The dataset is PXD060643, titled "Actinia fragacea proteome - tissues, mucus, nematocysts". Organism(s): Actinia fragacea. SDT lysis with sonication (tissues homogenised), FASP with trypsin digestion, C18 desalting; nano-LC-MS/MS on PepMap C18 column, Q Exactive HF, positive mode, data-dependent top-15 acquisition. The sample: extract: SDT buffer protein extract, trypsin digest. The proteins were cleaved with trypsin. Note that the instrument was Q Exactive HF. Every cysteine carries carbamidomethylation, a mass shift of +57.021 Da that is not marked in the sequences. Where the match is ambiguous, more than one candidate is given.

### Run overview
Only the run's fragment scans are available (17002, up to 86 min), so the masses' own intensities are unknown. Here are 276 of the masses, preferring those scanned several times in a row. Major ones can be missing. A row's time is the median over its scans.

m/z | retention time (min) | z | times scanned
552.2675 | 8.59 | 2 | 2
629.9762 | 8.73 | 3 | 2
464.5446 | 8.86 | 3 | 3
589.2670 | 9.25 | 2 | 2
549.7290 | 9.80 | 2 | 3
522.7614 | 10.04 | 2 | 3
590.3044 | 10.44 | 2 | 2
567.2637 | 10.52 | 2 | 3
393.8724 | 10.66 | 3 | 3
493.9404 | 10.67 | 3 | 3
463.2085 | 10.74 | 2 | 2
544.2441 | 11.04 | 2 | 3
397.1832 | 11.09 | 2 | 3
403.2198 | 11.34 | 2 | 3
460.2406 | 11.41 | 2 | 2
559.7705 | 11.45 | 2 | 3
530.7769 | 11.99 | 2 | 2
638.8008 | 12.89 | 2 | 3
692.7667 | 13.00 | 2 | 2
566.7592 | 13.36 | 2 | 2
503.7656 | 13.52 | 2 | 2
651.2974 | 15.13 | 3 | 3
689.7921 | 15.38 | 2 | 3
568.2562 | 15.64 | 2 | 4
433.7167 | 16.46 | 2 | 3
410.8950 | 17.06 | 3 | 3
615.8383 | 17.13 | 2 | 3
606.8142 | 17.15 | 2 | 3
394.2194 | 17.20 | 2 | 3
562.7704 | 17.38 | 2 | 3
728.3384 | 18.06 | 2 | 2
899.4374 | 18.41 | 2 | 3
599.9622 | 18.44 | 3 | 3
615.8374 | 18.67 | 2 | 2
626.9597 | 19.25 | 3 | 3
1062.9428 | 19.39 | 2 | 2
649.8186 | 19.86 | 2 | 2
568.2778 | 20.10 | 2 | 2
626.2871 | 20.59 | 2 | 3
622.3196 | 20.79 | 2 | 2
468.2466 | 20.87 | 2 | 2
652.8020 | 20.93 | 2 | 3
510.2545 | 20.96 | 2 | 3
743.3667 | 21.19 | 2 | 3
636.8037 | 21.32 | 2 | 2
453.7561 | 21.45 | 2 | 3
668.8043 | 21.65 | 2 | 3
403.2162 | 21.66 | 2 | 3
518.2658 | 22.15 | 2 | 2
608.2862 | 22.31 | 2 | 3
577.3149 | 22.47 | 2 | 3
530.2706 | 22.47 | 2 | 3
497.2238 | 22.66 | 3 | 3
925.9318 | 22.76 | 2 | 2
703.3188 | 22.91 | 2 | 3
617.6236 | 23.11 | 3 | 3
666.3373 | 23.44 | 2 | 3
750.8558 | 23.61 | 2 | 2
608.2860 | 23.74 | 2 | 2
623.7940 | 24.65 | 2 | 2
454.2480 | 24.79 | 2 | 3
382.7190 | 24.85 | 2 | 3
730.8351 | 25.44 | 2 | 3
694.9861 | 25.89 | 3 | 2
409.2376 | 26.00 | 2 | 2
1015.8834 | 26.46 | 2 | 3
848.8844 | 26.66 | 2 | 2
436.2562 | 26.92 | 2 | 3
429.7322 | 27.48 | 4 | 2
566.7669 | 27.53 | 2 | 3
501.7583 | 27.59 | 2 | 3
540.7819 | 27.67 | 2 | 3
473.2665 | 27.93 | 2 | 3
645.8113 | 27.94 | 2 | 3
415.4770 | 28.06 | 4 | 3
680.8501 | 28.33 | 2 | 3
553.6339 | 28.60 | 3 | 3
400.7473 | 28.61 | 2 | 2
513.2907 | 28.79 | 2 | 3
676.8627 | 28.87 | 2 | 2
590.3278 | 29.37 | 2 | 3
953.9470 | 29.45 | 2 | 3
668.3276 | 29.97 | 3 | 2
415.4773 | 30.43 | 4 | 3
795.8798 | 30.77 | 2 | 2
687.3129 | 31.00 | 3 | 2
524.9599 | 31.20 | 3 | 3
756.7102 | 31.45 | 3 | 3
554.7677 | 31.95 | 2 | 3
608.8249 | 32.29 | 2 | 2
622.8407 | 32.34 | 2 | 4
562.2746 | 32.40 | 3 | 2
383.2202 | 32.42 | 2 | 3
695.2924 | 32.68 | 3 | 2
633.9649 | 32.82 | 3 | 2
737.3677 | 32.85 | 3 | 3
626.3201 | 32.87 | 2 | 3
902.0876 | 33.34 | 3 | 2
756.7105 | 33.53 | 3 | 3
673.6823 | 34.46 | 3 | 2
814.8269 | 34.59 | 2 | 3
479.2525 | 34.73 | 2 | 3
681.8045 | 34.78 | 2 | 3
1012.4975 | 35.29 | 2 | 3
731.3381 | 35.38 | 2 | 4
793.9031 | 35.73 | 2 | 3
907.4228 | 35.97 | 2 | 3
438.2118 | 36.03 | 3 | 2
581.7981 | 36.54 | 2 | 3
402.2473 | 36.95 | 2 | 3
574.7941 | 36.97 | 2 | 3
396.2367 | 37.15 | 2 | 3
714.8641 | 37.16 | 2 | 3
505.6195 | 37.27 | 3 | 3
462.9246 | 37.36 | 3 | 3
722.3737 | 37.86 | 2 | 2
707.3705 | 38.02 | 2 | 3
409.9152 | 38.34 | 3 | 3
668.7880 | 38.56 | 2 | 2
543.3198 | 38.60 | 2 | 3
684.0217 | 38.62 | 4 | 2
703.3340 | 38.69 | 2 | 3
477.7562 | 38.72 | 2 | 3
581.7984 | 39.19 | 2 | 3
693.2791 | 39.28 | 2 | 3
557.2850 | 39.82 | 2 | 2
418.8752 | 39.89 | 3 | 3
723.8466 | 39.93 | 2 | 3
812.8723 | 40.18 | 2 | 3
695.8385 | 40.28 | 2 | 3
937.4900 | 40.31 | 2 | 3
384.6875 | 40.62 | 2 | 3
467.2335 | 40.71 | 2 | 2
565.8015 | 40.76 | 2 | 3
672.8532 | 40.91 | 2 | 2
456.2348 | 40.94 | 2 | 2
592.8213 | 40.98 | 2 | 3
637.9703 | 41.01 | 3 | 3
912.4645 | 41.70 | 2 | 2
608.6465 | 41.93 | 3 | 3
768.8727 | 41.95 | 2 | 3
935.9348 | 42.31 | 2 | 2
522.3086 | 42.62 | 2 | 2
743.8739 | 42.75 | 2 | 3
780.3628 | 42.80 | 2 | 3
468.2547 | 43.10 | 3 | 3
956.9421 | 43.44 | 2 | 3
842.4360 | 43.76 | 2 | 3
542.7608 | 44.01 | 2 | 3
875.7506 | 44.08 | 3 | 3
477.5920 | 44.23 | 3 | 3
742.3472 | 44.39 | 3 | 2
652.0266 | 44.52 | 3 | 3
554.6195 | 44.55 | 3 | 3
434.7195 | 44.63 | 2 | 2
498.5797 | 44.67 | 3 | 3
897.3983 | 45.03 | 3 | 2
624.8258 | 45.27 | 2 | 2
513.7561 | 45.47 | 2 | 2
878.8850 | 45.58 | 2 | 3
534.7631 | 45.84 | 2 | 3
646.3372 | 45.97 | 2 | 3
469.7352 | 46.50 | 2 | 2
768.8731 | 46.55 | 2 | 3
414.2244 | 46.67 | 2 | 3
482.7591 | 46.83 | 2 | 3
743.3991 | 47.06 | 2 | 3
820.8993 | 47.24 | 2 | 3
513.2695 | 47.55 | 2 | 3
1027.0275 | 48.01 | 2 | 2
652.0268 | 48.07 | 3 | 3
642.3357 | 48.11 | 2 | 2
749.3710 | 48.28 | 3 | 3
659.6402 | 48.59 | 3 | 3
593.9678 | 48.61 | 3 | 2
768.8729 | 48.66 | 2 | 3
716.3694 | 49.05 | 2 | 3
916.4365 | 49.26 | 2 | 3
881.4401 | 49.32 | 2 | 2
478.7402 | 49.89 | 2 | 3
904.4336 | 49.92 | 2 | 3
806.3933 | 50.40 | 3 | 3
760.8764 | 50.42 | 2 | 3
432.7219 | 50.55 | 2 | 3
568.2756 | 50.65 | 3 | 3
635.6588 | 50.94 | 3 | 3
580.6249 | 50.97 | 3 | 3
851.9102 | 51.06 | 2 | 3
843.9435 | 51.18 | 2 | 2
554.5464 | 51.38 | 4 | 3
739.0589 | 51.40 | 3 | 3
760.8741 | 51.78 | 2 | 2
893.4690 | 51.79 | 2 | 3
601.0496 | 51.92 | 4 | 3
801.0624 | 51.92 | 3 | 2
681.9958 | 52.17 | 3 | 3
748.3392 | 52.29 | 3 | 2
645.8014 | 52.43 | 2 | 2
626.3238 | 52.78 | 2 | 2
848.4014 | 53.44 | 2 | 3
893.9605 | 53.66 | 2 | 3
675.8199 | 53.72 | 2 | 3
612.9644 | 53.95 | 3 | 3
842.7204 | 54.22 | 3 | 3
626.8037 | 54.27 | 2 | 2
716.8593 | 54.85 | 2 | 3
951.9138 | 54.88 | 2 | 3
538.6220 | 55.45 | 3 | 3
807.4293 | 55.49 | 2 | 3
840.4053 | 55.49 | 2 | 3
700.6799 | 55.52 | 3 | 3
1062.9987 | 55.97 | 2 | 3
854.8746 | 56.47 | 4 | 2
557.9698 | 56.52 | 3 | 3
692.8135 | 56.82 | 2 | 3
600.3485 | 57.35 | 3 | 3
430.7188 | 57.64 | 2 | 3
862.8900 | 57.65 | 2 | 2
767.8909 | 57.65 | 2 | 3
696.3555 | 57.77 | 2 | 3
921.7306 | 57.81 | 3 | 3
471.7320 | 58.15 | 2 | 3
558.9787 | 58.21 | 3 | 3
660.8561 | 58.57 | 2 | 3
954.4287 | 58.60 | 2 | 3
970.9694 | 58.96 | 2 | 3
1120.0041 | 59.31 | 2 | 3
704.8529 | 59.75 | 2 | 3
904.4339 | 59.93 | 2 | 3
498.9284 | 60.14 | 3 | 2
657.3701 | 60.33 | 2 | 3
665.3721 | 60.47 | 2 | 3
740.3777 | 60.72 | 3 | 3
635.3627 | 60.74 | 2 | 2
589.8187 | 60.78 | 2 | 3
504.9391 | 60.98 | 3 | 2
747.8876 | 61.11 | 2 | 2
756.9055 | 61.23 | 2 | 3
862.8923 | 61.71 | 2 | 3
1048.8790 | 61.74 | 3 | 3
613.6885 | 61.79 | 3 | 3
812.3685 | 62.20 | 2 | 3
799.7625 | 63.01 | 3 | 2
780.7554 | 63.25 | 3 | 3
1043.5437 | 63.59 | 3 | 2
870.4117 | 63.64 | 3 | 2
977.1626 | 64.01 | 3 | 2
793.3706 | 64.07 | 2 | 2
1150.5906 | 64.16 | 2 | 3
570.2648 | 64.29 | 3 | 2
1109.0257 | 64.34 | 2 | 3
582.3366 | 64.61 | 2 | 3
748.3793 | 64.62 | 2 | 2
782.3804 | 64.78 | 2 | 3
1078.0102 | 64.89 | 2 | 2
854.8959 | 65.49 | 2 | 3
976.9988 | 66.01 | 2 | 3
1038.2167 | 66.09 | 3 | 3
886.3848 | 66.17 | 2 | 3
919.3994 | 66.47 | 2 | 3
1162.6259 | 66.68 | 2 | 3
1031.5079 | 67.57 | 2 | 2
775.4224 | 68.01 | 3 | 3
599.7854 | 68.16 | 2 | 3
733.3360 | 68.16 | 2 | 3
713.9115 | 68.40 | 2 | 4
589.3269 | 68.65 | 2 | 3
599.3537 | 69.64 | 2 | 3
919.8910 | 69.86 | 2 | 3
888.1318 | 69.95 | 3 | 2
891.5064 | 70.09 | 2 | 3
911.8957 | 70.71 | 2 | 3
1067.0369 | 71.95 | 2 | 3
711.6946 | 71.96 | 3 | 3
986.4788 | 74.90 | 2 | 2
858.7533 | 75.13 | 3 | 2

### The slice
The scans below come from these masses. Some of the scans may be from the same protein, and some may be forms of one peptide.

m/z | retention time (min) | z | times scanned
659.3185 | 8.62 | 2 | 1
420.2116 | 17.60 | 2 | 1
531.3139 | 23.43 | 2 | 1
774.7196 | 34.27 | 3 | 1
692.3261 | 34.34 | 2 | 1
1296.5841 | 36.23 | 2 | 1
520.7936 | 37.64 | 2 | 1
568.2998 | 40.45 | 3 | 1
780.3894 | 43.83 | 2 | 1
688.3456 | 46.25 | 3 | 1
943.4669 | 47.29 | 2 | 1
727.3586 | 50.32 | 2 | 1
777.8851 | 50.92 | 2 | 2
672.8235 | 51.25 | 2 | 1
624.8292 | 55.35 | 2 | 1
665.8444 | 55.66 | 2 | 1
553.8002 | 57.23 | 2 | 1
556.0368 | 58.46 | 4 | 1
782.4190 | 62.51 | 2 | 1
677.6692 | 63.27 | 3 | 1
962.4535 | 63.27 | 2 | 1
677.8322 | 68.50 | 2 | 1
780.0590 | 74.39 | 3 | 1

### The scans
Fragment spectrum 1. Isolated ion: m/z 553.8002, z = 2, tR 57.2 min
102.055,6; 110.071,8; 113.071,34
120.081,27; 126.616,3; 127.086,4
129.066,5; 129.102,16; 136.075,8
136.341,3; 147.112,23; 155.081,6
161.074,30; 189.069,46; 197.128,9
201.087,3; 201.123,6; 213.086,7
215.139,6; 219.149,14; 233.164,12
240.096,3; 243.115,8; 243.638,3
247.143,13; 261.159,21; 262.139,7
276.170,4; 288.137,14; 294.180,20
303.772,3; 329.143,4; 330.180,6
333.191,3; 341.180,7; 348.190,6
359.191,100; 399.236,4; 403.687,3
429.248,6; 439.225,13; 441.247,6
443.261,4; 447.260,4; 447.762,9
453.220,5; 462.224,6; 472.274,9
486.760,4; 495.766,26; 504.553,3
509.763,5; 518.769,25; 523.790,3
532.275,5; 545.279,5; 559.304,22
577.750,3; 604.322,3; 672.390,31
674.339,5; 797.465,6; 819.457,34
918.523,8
Annotated peaks:
147.112 y1
262.139 y2
359.191 y3
472.274 y4
559.304 y5
672.390 y6
819.457 y7
918.523 y8
189.069 b2
288.137 b3
129.102 y1-H2O
341.180 y3-H2O
161.074 a2
545.279 parent-NH3^2
201.123 LS internal
213.086 PD internal
219.149 VF-CO internal
233.164 FL-CO internal
247.143 VF internal
261.159 FL internal
330.180 FLS-H2O internal
348.190 FLS internal
447.260 VFLS internal
120.081 imm. F
Proposed sequence: GMVFLSIPDK 99%
From: 4-hydroxyphenylpyruvate dioxygenase (LOC116288807, A0A6P8H8F0, Actinia tenebrosa)

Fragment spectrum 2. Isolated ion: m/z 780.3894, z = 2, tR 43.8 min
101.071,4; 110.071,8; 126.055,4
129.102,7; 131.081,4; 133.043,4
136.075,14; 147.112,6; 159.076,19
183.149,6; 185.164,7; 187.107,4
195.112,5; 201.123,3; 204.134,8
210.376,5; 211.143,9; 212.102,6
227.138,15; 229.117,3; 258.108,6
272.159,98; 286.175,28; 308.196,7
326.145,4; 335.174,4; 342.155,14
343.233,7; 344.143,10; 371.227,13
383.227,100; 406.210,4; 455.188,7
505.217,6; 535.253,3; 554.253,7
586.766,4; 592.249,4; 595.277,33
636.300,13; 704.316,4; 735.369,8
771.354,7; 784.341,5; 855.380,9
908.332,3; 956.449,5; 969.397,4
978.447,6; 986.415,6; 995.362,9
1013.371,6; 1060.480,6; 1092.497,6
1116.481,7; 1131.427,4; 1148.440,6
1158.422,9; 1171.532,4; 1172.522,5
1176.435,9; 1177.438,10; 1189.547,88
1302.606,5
Annotated peaks:
147.112 y1
204.134 y2
335.174 y3
406.210 y4
535.253 y5
636.300 y6
735.369 y7
978.447 y9
1092.497 y10
1189.547 y11
595.277 y11^2
159.076 b2
272.159 b3
371.227 b4
129.102 y1-H2O
187.107 y2-NH3
1171.532 y11-H2O
1172.522 y11-NH3
586.766 y11-NH3^2
131.081 a2
343.233 a4
201.123 VT internal
212.102 PN internal
229.117 EV internal
326.145 PNN internal
455.188 PNNE internal
554.253 PNNEV internal
Proposed sequence: SALVPNNEVTEAMGK 99%
From: 4-hydroxyphenylpyruvate dioxygenase (LOC116288807, A0A6P8H8F0, Actinia tenebrosa)

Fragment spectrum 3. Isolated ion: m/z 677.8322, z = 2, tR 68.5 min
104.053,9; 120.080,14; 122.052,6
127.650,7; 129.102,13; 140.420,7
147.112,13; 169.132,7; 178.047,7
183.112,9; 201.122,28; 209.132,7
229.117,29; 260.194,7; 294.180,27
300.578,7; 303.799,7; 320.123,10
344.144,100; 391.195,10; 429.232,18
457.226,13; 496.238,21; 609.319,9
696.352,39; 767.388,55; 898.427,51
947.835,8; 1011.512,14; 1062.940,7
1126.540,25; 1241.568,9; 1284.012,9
Annotated peaks:
147.112 y1
294.180 y2
496.238 y4
609.319 y5
696.352 y6
767.388 y7
898.427 y8
1011.512 y9
1126.540 y10
1241.568 y11
229.117 b2
344.144 b3
457.226 b4
129.102 y1-H2O
391.195 y3-H2O
201.122 a2
429.232 a4
104.053 imm. M
120.080 imm. F
Proposed sequence: LDDLMASLSDFK 99%
From: Paxillin-like isoform X1 (LOC116305734, A0A6P8J055, Actinia tenebrosa)

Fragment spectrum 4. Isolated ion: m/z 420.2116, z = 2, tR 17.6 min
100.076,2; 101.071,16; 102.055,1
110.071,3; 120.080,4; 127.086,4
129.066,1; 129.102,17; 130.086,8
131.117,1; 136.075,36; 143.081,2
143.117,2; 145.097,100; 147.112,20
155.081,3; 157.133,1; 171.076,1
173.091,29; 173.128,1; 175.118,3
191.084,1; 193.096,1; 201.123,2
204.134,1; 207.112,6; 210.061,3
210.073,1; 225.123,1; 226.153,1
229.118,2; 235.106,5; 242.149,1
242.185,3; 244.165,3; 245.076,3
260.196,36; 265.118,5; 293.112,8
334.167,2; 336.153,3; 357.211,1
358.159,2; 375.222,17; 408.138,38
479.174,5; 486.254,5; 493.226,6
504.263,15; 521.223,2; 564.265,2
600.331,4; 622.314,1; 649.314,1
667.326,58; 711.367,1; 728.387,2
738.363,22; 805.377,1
Annotated peaks:
147.112 y1
260.196 y2
375.222 y3
504.263 y4
667.326 y5
334.167 y5^2
738.363 y6
173.091 b2
336.153 b3
129.102 y1-H2O
130.086 y1-NH3
242.185 y2-H2O
357.211 y3-H2O
486.254 y4-H2O
649.314 y5-H2O
155.081 b2-H2O
145.097 a2
201.123 DL-CO internal
207.112 AY-CO internal
229.118 DL internal
235.106 AY internal
245.076 ED internal
265.118 YE-CO internal
293.112 YE internal
358.159 EDL internal
408.138 YED internal
479.174 AYED internal
521.223 YEDL internal
102.055 imm. E
136.075 imm. Y
Proposed sequence: TAYEDLK 99%
From: Tubulin-specific chaperone A (LOC116307163, A0A6P8J110, Actinia tenebrosa)

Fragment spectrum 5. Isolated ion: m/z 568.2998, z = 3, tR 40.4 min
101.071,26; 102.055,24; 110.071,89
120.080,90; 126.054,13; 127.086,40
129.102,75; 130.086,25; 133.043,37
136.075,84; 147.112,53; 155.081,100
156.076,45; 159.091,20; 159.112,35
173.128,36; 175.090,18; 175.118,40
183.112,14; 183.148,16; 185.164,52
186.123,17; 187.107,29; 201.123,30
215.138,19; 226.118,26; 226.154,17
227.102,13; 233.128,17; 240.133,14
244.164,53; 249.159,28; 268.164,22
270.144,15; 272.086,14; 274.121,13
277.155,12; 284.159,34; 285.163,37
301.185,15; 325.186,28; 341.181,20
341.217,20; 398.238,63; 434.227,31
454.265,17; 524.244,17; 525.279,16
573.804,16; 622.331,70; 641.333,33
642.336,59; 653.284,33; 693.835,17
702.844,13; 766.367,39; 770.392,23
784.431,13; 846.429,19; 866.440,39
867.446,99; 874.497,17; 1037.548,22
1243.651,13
Annotated peaks:
147.112 y1
301.185 y3
398.238 y4
784.431 y7
525.279 y9^2
573.804 y10^2
1243.651 y11
622.331 y11^2
187.107 b2
129.102 y1-H2O
130.086 y1-NH3
186.123 y2-H2O
284.159 y3-NH3
693.835 y12-NH3^2
159.112 a2
101.071 imm. Q
110.071 imm. H
133.043 imm. C(cam)
Proposed sequence: VSLCPPHQILCPPGK 99%
From: Cysteine-rich motor neuron 1 protein-like (LOC116286641, A0A6P8GZY7, Actinia tenebrosa)

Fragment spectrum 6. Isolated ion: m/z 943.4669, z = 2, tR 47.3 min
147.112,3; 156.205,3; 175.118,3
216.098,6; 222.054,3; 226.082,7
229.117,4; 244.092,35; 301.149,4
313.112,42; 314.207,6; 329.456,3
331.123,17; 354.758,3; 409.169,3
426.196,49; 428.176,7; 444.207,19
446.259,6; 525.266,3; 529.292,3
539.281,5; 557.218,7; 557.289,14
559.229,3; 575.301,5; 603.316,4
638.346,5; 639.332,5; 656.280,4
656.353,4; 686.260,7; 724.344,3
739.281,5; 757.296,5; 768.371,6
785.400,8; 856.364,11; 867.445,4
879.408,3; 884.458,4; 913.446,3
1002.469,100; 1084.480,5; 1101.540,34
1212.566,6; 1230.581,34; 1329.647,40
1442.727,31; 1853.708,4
Annotated peaks:
147.112 y1
446.259 y4
575.301 y5
1002.469 y9
1101.540 y10
1230.581 y11
1329.647 y12
1442.727 y13
244.092 b2
331.123 b3
444.207 b4
557.289 b5
656.353 b6
785.400 b7
1212.566 y11-H2O
226.082 b2-H2O
313.112 b3-H2O
426.196 b4-H2O
539.281 b5-H2O
638.346 b6-H2O
639.332 b6-NH3
768.371 b7-NH3
867.445 b8-NH3
216.098 a2
529.292 a5
229.117 VE internal
314.207 SII internal
428.176 PSNE internal
557.218 PSNEE internal
686.260 PSNEEE internal
Proposed sequence: NESIIVEVPSNEEEAVK 90%
From: Titin-like isoform X1 (LOC116288816, A0A6P8H8G3, Actinia tenebrosa)

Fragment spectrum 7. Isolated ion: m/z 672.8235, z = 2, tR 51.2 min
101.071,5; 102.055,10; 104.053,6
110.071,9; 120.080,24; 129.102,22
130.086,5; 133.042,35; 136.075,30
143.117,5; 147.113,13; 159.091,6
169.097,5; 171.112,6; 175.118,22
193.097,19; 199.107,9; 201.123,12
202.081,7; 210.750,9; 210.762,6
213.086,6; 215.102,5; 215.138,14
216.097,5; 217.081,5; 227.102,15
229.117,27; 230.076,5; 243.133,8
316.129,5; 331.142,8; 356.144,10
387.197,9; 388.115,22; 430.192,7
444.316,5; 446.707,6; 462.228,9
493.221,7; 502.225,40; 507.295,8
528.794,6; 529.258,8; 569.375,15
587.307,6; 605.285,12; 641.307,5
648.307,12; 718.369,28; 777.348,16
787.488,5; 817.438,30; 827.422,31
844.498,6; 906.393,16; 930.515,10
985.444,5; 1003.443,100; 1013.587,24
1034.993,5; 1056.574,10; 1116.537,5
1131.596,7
Annotated peaks:
175.118 y1
462.228 y4
648.307 y5
777.348 y6
906.393 y7
1003.443 y8
502.225 y8^2
229.117 b2
493.221 y8-H2O^2
201.123 a2
356.144 PEE internal
102.055 imm. E
159.091 imm. W
Proposed sequence: IDIPEEWTGER 99%
From: alpha-mannosidase (LOC116306334, A0A6P8J3R6, Actinia tenebrosa)

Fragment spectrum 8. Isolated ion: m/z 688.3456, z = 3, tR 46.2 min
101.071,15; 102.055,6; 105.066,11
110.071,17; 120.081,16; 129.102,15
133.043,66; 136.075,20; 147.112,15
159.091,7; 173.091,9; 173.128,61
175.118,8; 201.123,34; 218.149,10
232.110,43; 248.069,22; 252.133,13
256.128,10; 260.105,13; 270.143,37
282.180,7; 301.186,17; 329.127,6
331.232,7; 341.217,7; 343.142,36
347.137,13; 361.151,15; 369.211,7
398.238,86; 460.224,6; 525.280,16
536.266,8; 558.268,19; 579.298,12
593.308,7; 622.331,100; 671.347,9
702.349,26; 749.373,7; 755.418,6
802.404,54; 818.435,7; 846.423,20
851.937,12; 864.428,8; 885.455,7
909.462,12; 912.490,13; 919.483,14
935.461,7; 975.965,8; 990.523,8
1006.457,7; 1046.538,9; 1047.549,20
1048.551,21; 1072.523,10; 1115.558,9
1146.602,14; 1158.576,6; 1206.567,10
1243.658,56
Compared with scan 5, this peptide measures about 360.14 Da heavier. The peaks in common include that scan's y1, y3, y4, y9^2, y11 and y11^2.
Annotated peaks:
147.112 y1
301.186 y3
398.238 y4
558.268 y5
671.347 y6
912.490 y8
525.280 y9^2
1146.602 y10
1243.658 y11
622.331 y11^2
702.349 y12^2
802.404 y14^2
851.937 y15^2
201.123 b2
361.151 b3
460.224 b4
129.102 y1-H2O
343.142 b3-H2O
173.128 a2
232.110 CV-CO internal
248.069 SC internal
252.133 PPG internal
260.105 CV internal
329.127 SCV-H2O internal
347.137 SCV internal
749.373 PHQILC internal
101.071 imm. Q
110.071 imm. H
133.043 imm. C(cam)
Proposed sequence: ISCVSLCPPHQILCPPGK 99%
From: Cysteine-rich motor neuron 1 protein-like (LOC116286641, A0A6P8GZY7, Actinia tenebrosa)

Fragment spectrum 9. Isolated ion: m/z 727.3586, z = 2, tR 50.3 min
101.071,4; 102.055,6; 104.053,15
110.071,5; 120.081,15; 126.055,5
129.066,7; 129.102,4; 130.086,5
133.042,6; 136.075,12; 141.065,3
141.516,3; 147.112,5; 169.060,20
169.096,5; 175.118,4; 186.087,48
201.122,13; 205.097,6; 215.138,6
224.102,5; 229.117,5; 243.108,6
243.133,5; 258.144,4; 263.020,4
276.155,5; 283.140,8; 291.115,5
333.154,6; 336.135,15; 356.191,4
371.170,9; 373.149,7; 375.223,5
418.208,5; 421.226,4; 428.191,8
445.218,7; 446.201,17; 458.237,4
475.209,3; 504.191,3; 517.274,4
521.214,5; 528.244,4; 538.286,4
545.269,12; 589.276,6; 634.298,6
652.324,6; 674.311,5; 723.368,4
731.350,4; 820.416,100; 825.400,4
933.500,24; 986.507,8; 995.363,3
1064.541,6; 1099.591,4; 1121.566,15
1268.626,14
Annotated peaks:
147.112 y1
276.155 y2
375.223 y3
538.286 y4
652.324 y5
723.368 y6
820.416 y7
933.500 y8
1064.541 y9
1121.566 y10
1268.626 y11
186.087 b2
333.154 b3
521.214 b5
634.298 b6
731.350 b7
129.102 y1-H2O
130.086 y1-NH3
258.144 y2-H2O
169.060 b2-NH3
373.149 b4-NH3
504.191 b5-NH3
169.096 PA internal
201.122 VE-CO internal
205.097 FG internal
229.117 VE internal
283.140 PAN internal
336.135 FGM internal
446.201 PANY internal
545.269 PANYV internal
674.311 PANYVE internal
101.071 imm. Q
102.055 imm. E
104.053 imm. M
120.081 imm. F
136.075 imm. Y
Proposed sequence: GQFGMIPANYVEK 99%
From: LIM and SH3 domain protein Lasp-like (LOC116300074, A0A6P8IDY0, Actinia tenebrosa)

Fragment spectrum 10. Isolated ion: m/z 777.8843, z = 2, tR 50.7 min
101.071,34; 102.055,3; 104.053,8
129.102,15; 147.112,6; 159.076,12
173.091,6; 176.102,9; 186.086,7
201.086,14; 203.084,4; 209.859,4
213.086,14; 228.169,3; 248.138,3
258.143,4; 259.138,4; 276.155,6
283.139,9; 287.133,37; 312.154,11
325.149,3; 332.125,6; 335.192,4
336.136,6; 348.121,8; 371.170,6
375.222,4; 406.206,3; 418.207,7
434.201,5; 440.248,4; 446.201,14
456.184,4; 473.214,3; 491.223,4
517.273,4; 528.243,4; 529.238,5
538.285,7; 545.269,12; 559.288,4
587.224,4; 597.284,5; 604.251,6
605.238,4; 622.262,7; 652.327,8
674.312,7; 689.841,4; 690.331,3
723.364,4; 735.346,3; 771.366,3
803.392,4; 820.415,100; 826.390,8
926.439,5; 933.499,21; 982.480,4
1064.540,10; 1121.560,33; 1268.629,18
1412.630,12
Compared with scan 9, this peptide measures about 101.05 Da heavier. Recurring here: that scan's y4, y5, y6, y7, y8, y9, y10 and y11. Moved by the same mass: that scan's b2 to 287.133 (b3 here), b3 to 434.201 (b4 here), b5 to 622.262 (b6 here), b6 to 735.346 (b7 here).
Annotated peaks:
147.112 y1
276.155 y2
375.222 y3
538.285 y4
652.327 y5
723.364 y6
820.415 y7
933.499 y8
1064.540 y9
1121.560 y10
1268.629 y11
159.076 b2
287.133 b3
434.201 b4
491.223 b5
622.262 b6
735.346 b7
129.102 y1-H2O
258.143 y2-H2O
803.392 y7-NH3
689.841 y12-H2O^2
690.331 y12-NH3^2
473.214 b5-H2O
604.251 b6-H2O
605.238 b6-NH3
259.138 a3
406.206 a4
186.086 GQ internal
283.139 PAN internal
336.136 FGM internal
446.201 PANY internal
545.269 PANYV internal
674.312 PANYVE internal
101.071 imm. Q
102.055 imm. E
104.053 imm. M
Proposed sequence: TGQFGMIPANYVEK 99%
From: LIM and SH3 domain protein Lasp-like (LOC116300074, A0A6P8IDY0, Actinia tenebrosa)
Likely interfering peptide: AEMM[+15.9949]PDVKPDMSGVTQFDSTK (3+), giving b2 201.086, b3 332.125, y3 335.192, y5 597.284, y7 826.390, y9 982.480, y13 1412.630

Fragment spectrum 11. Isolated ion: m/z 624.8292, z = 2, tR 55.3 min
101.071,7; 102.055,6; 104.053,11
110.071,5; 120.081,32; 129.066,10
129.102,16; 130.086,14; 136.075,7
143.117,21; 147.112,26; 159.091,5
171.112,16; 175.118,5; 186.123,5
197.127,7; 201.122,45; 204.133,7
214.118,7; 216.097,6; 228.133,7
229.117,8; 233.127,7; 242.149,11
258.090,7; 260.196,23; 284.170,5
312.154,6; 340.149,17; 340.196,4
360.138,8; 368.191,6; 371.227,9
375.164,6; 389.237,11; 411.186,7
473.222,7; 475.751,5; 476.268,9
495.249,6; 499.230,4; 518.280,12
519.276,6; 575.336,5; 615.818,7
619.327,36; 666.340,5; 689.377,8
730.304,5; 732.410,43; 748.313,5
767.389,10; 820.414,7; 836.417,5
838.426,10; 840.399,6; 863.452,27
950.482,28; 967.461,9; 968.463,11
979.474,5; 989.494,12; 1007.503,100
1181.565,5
Annotated peaks:
147.112 y1
260.196 y2
389.237 y3
518.280 y4
619.327 y5
732.410 y6
863.452 y7
950.482 y8
1007.503 y9
129.066 b2
242.149 b3
129.102 y1-H2O
130.086 y1-NH3
371.227 y3-H2O
989.494 y9-H2O
495.249 y9-H2O^2
368.191 b5-H2O
499.230 b6-H2O
101.071 a2
615.818 parent-H2O^2
143.117 GL-CO internal
171.112 GL internal
228.133 GLG internal
360.138 TEE internal
473.222 LTEE internal
102.055 imm. E
104.053 imm. M
Proposed sequence: AGLGSMLTEELK 99%
From: Far upstream element-binding protein 3-like isoform X1 (LOC116290080, A0A6P8H924, Actinia tenebrosa)

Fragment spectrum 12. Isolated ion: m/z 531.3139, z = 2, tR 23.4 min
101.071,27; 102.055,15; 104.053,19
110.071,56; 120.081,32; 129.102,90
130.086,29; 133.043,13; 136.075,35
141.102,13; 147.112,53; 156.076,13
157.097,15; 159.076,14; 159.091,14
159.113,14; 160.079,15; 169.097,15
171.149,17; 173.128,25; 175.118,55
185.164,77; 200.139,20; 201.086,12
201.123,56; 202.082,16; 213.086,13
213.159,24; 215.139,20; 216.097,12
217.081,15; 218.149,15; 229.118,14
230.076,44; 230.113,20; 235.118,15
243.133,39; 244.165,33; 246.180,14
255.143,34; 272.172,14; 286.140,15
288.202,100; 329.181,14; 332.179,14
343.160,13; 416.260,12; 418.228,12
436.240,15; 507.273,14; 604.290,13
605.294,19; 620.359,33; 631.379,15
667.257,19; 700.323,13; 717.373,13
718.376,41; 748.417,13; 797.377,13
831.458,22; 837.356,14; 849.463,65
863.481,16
Annotated peaks:
147.112 y1
436.240 y4
507.273 y5
620.359 y6
748.417 y7
849.463 y8
213.159 b2
129.102 y1-H2O
130.086 y1-NH3
332.179 y3-NH3
418.228 y4-H2O
831.458 y8-H2O
185.164 a2
329.181 VTQ internal
101.071 imm. Q
Proposed sequence: LVTQLASTTK 99%
From: Nucleoprotein TPR-like isoform X1 (LOC116308293, A0A6P8J3F4, Actinia tenebrosa)

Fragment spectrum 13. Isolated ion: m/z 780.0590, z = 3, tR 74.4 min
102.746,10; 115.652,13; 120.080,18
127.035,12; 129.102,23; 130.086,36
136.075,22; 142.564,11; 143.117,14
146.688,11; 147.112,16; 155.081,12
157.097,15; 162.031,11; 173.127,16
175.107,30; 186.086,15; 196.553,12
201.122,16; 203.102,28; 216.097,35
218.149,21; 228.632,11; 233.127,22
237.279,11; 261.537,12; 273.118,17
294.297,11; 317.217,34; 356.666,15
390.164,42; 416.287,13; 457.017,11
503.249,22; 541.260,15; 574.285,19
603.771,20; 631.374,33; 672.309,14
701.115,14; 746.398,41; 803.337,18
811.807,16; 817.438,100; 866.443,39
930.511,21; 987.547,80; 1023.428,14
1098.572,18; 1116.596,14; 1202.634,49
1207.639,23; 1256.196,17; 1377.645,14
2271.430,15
Annotated peaks:
147.112 y1
218.149 y2
317.217 y3
416.287 y4
631.374 y6
746.398 y7
817.438 y8
930.511 y9
987.547 y10
1202.634 y12
203.102 b2
1023.428 b9
129.102 y1-H2O
130.086 y1-NH3
201.122 y2-NH3
1098.572 y11-NH3
175.107 a2
186.086 QG internal
216.097 SQ internal
273.118 SQG internal
390.164 PYE internal
503.249 PYEI internal
574.285 PYEIA internal
136.075 imm. Y
Proposed sequence: TTPYEIACSISQGLADNTVVAK 99%
From: threonine--tRNA ligase (LOC116290783, A0A6P8HM74, Actinia tenebrosa)

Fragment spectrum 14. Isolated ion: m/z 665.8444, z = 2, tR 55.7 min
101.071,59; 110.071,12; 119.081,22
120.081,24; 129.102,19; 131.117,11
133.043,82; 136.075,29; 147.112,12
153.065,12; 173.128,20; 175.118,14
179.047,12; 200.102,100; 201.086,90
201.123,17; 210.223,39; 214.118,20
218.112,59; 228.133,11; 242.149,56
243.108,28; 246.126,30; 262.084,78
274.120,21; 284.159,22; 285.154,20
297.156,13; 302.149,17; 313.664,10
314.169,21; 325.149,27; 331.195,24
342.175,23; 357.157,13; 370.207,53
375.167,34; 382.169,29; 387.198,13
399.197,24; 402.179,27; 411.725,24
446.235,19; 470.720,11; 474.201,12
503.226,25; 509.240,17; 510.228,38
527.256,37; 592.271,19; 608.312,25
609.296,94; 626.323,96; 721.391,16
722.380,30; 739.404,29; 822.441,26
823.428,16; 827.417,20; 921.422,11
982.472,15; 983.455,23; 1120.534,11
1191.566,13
Annotated peaks: none
Proposed sequence: not identified

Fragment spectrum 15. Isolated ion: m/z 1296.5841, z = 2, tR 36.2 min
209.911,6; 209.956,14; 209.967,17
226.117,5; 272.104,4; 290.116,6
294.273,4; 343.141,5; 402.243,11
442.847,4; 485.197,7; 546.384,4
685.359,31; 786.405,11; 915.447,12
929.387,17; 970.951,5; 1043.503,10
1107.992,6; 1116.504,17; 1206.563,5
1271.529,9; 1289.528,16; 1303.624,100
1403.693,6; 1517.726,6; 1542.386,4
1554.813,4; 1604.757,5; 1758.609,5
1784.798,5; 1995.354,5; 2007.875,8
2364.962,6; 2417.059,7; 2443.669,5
Annotated peaks:
402.243 y3
685.359 y6
786.405 y7
915.447 y8
1043.503 y9
1206.563 y10
1303.624 y11
1116.504 y21^2
290.116 b3
1289.528 b14
1107.992 y21-NH3^2
272.104 b3-H2O
343.141 b4-H2O
1271.529 b14-H2O
226.117 PQ internal
485.197 PQGSD internal
Proposed sequence: MGTAPQGSDGSSNVPYQETPADQVR 90%
From: Far upstream element-binding protein 3-like isoform X1 (LOC116290080, A0A6P8H924, Actinia tenebrosa)

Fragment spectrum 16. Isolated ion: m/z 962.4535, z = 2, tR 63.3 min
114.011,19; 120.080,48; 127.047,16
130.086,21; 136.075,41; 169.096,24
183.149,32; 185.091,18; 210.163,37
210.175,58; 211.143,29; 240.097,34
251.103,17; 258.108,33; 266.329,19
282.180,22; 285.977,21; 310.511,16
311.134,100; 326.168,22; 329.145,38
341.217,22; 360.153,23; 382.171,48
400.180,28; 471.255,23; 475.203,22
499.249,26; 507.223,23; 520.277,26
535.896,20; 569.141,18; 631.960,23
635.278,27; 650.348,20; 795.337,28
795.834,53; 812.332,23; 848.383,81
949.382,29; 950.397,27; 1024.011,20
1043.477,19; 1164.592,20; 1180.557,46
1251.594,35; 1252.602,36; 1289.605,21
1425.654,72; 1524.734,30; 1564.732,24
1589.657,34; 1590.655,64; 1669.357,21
Annotated peaks:
650.348 y6
1180.557 y12
1251.594 y13
1425.654 y15
1524.734 y16
258.108 b2
329.145 b3
400.180 b4
499.249 b5
130.086 y1-NH3
240.097 b2-H2O
311.134 b3-H2O
382.171 b4-H2O
471.255 a5
120.080 imm. F
1252.602 y13 iso1
Proposed sequence: EQAAVSSAGGGDLMGDLFAK 90%
From: WASH complex subunit 1-like (LOC116288382, A0A6P8H3S6, Actinia tenebrosa)

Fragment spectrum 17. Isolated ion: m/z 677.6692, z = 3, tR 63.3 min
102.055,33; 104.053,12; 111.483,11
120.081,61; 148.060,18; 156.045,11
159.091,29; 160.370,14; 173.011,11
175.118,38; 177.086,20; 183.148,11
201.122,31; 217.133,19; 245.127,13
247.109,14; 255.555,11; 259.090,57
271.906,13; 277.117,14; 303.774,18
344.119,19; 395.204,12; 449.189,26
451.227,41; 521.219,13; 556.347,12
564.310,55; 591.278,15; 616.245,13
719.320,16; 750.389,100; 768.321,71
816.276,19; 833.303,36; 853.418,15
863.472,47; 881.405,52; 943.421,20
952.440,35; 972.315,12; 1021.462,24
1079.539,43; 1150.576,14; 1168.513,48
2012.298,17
Annotated peaks: none
Proposed sequence: no reliable match

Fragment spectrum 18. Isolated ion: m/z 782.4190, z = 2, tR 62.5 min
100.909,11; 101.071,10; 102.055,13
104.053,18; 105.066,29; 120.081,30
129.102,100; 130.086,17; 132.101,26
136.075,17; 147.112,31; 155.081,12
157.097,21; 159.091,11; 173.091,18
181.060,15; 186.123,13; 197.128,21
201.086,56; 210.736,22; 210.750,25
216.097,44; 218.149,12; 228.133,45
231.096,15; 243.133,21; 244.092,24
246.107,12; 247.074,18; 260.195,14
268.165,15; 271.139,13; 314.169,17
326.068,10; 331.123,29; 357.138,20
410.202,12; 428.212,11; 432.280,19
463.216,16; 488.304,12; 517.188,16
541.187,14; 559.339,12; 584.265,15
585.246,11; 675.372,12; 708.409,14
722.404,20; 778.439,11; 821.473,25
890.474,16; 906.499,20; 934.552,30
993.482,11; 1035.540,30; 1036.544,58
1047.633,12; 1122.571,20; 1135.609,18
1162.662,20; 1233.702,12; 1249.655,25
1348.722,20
Annotated peaks:
147.112 y1
260.195 y2
488.304 y4
559.339 y5
722.404 y6
821.473 y7
934.552 y8
1047.633 y9
1162.662 y10
1233.702 y11
1348.722 y12
216.097 b2
331.123 b3
517.188 b5
129.102 y1-H2O
130.086 y1-NH3
463.216 VYAE internal
101.071 imm. Q
102.055 imm. E
136.075 imm. Y
Proposed sequence: SQDADIIVYAEVIK 99%
From: Uncharacterized protein LOC116298962 (LOC116298962, A0A6P8I4C0, Actinia tenebrosa)

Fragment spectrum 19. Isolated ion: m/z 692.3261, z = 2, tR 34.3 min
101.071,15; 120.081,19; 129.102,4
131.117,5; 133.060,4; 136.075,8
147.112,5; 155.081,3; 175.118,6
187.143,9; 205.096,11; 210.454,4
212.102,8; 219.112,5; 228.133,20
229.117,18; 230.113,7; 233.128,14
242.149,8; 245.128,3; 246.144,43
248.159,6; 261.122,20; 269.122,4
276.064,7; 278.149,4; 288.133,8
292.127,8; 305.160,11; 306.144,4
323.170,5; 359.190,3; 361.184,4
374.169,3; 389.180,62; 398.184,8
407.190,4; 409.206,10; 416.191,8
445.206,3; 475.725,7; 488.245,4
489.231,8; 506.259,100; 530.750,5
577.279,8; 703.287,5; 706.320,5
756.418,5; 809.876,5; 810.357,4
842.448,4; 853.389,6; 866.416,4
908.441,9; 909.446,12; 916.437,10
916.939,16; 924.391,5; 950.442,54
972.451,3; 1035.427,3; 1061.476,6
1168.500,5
Annotated peaks:
147.112 y1
248.159 y2
577.279 y5
706.320 y6
853.389 y7
950.442 y8
475.725 y8^2
205.096 b2
306.144 b3
129.102 y1-H2O
359.190 y3-H2O
1061.476 y9-NH3
530.750 y9-H2O^2
288.133 b3-H2O
416.191 b4-H2O
278.149 a3
374.169 PFE internal
445.206 PFEA internal
703.287 PFEAEE internal
101.071 imm. Q
120.081 imm. F
Proposed sequence: FGTQPFEAEETK 99%
From: Titin-like isoform X1 (LOC116288816, A0A6P8H8G3, Actinia tenebrosa)

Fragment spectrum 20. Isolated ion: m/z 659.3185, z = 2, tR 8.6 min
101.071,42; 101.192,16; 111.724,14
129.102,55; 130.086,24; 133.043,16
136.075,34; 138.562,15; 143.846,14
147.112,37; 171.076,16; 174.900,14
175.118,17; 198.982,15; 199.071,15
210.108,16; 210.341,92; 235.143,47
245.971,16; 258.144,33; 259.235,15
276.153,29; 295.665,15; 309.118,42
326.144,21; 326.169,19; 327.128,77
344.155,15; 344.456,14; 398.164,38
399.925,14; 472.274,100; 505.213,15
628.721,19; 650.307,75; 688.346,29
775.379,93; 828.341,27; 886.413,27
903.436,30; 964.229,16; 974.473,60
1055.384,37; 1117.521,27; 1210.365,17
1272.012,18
Annotated peaks:
147.112 y1
276.153 y2
472.274 y4
688.346 y6
775.379 y7
903.436 y8
974.473 y9
344.155 b3
129.102 y1-H2O
130.086 y1-NH3
258.144 y2-H2O
886.413 y8-NH3
199.071 b2-NH3
326.144 b3-H2O
327.128 b3-NH3
398.164 b4-NH3
828.341 b8-H2O
101.071 a1
650.307 parent-H2O^2
326.169 EPV internal
Proposed sequence: QSQAQSSEPVEK 99%
From: Nucleoprotein TPR-like isoform X1 (LOC116308293, A0A6P8J3F4, Actinia tenebrosa)

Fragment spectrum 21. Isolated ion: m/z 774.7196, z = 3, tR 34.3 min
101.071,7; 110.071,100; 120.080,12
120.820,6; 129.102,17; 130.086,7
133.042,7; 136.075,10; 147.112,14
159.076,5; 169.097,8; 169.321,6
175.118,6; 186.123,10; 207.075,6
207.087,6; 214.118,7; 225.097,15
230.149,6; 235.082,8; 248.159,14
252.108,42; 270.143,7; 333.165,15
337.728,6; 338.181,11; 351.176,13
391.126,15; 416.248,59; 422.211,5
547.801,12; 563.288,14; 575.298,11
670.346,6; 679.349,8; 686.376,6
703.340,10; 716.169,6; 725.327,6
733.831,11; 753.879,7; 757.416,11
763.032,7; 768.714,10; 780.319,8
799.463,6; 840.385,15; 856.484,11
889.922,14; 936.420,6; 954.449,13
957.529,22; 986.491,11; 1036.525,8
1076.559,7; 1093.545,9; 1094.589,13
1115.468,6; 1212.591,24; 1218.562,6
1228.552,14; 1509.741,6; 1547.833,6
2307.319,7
Annotated peaks:
147.112 y1
248.159 y2
416.248 y4
757.416 y7
856.484 y8
957.529 y9
1094.589 y10
547.801 y10^2
986.491 y18^2
252.108 b2
351.176 b3
422.211 b4
780.319 b7
1115.468 b10
1228.552 b11
733.831 b13^2
840.385 b15^2
889.922 b16^2
129.102 y1-H2O
130.086 y1-NH3
230.149 y2-H2O
235.082 b2-NH3
333.165 b3-H2O
725.327 b13-NH3^2
768.714 parent-H2O^3
169.097 PA internal
186.123 NV-CO internal
214.118 NV internal
270.143 PAT internal
338.181 HTV internal
101.071 imm. Q
110.071 imm. H
120.080 imm. F
Proposed sequence: HNVANEDSFTLHTVNVQPATK 99%
From: Uncharacterized protein LOC116298962 (LOC116298962, A0A6P8I4C0, Actinia tenebrosa)

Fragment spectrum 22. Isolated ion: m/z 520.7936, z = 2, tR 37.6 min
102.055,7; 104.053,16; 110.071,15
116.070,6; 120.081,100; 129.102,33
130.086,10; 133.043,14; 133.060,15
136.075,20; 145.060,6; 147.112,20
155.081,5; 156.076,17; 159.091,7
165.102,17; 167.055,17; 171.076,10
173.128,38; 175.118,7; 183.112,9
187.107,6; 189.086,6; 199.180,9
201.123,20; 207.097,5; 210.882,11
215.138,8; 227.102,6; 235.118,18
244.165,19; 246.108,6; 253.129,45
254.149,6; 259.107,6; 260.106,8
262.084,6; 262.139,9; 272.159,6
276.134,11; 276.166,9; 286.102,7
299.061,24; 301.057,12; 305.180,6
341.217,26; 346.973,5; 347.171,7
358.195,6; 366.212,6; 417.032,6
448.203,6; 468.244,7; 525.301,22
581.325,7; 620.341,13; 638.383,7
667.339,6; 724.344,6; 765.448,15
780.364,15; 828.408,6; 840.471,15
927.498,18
Annotated peaks:
147.112 y1
244.165 y2
341.217 y3
525.301 y5
638.383 y6
927.498 y9
201.123 b2
272.159 b3
129.102 y1-H2O
130.086 y1-NH3
183.112 b2-H2O
254.149 b3-H2O
173.128 a2
104.053 imm. M
Proposed sequence: ISAMIPSPPK 99%
From: WASH complex subunit 1-like (LOC116288382, A0A6P8H3S6, Actinia tenebrosa)

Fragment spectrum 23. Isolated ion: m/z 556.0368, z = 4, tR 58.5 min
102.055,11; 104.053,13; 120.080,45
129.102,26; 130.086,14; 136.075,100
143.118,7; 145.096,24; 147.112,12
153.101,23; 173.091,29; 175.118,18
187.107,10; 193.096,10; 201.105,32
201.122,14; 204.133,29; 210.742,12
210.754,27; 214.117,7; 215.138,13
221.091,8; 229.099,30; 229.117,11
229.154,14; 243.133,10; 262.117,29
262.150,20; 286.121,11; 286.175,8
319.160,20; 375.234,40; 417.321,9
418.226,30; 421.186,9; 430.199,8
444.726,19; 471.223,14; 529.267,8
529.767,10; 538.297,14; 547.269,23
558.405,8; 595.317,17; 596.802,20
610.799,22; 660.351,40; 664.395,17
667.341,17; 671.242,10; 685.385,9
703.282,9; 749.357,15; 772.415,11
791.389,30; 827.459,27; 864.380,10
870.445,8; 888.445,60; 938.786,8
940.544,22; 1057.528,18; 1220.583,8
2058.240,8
Annotated peaks:
147.112 y1
204.133 y2
319.160 y3
418.226 y4
547.269 y5
660.351 y6
791.389 y7
888.445 y8
444.726 y8^2
129.102 b2^2
685.385 b6
772.415 b7
1057.528 b10
529.267 b10^2
1220.583 b11
610.799 b11^2
667.341 b12^2
130.086 y1-NH3
187.107 y2-NH3
201.105 y4-NH3^2
193.096 GY-CO internal
201.122 LS internal
215.138 LE-CO internal
221.091 GY internal
229.099 PM internal
229.117 EV internal
243.133 LE internal
286.121 PMG internal
471.223 PMLE internal
102.055 imm. E
104.053 imm. M
136.075 imm. Y
529.767 b10^2 iso1
Proposed sequence: KKEEGLSPMGYLPMLEVDGK 99%
From: Uncharacterized protein LOC116290139 (LOC116290139, A0A6P8H980, Actinia tenebrosa)

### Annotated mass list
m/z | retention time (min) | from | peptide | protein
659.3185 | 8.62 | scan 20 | QSQAQSSEPVEK | Nucleoprotein TPR-like isoform X1 (A0A6P8J3F4)
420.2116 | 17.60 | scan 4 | TAYEDLK | Tubulin-specific chaperone A (A0A6P8J110)
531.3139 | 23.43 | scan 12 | LVTQLASTTK | Nucleoprotein TPR-like isoform X1 (A0A6P8J3F4)
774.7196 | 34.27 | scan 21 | HNVANEDSFTLHTVNVQPATK | Uncharacterized protein LOC116298962 (A0A6P8I4C0)
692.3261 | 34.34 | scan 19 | FGTQPFEAEETK | Titin-like isoform X1 (A0A6P8H8G3)
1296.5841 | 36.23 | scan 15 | MGTAPQGSDGSSNVPYQETPADQVR | Far upstream element-binding protein 3-like isoform X1 (A0A6P8H924)
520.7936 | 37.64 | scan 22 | ISAMIPSPPK | WASH complex subunit 1-like (A0A6P8H3S6)
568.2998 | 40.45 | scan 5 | VSLCPPHQILCPPGK | Cysteine-rich motor neuron 1 protein-like (A0A6P8GZY7)
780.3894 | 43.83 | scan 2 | SALVPNNEVTEAMGK | 4-hydroxyphenylpyruvate dioxygenase (A0A6P8H8F0)
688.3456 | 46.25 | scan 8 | ISCVSLCPPHQILCPPGK | Cysteine-rich motor neuron 1 protein-like (A0A6P8GZY7)
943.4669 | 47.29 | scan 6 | NESIIVEVPSNEEEAVK | Titin-like isoform X1 (A0A6P8H8G3)
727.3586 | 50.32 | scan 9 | GQFGMIPANYVEK | LIM and SH3 domain protein Lasp-like (A0A6P8IDY0)
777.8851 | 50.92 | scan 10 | TGQFGMIPANYVEK | LIM and SH3 domain protein Lasp-like (A0A6P8IDY0)
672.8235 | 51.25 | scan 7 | IDIPEEWTGER | alpha-mannosidase (A0A6P8J3R6)
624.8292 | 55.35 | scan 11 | AGLGSMLTEELK | Far upstream element-binding protein 3-like isoform X1 (A0A6P8H924)
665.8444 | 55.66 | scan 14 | unknown | -
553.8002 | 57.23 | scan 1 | GMVFLSIPDK | 4-hydroxyphenylpyruvate dioxygenase (A0A6P8H8F0)
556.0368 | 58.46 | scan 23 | KKEEGLSPMGYLPMLEVDGK | Uncharacterized protein LOC116290139 (A0A6P8H980)
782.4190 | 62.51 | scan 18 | SQDADIIVYAEVIK | Uncharacterized protein LOC116298962 (A0A6P8I4C0)
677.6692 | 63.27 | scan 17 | unknown | -
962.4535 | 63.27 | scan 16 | EQAAVSSAGGGDLMGDLFAK | WASH complex subunit 1-like (A0A6P8H3S6)
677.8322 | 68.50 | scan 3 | LDDLMASLSDFK | Paxillin-like isoform X1 (A0A6P8J055)
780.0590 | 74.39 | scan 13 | TTPYEIACSISQGLADNTVVAK | threonine--tRNA ligase (A0A6P8HM74)

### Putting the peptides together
- Scans 1 and 2: 2 peptides of 4-hydroxyphenylpyruvate dioxygenase (LOC116288807, A0A6P8H8F0, Actinia tenebrosa). These scans cover residues 745-759 and 960-969 of its 1055 residues.
- Scans 5 and 8: 2 peptides of Cysteine-rich motor neuron 1 protein-like (LOC116286641, A0A6P8GZY7, Actinia tenebrosa). These scans cover residues 135-152 of its 175 residues.
- Scans 6 and 19: 2 peptides of Titin-like isoform X1 (LOC116288816, A0A6P8H8G3, Actinia tenebrosa). These scans cover residues 848-864 and 1028-1039 of its 1176 residues.
- Scans 9 and 10: 2 peptides of LIM and SH3 domain protein Lasp-like (LOC116300074, A0A6P8IDY0, Actinia tenebrosa). These scans cover residues 226-239 of its 240 residues.
- Scans 11 and 15: 2 peptides of Far upstream element-binding protein 3-like isoform X1 (LOC116290080, A0A6P8H924, Actinia tenebrosa). These scans cover residues 37-61 and 106-117 of its 663 residues.
- Scans 12 and 20: 2 peptides of Nucleoprotein TPR-like isoform X1 (LOC116308293, A0A6P8J3F4, Actinia tenebrosa). These scans cover residues 221-230 and 898-909 of its 1472 residues.
- Scans 16 and 22: 2 peptides of WASH complex subunit 1-like (LOC116288382, A0A6P8H3S6, Actinia tenebrosa). These scans cover residues 390-409 and 446-455 of its 472 residues.
- Scans 18 and 21: 2 peptides of Uncharacterized protein LOC116298962 (LOC116298962, A0A6P8I4C0, Actinia tenebrosa). These scans cover residues 41-54 and 192-212 of its 274 residues.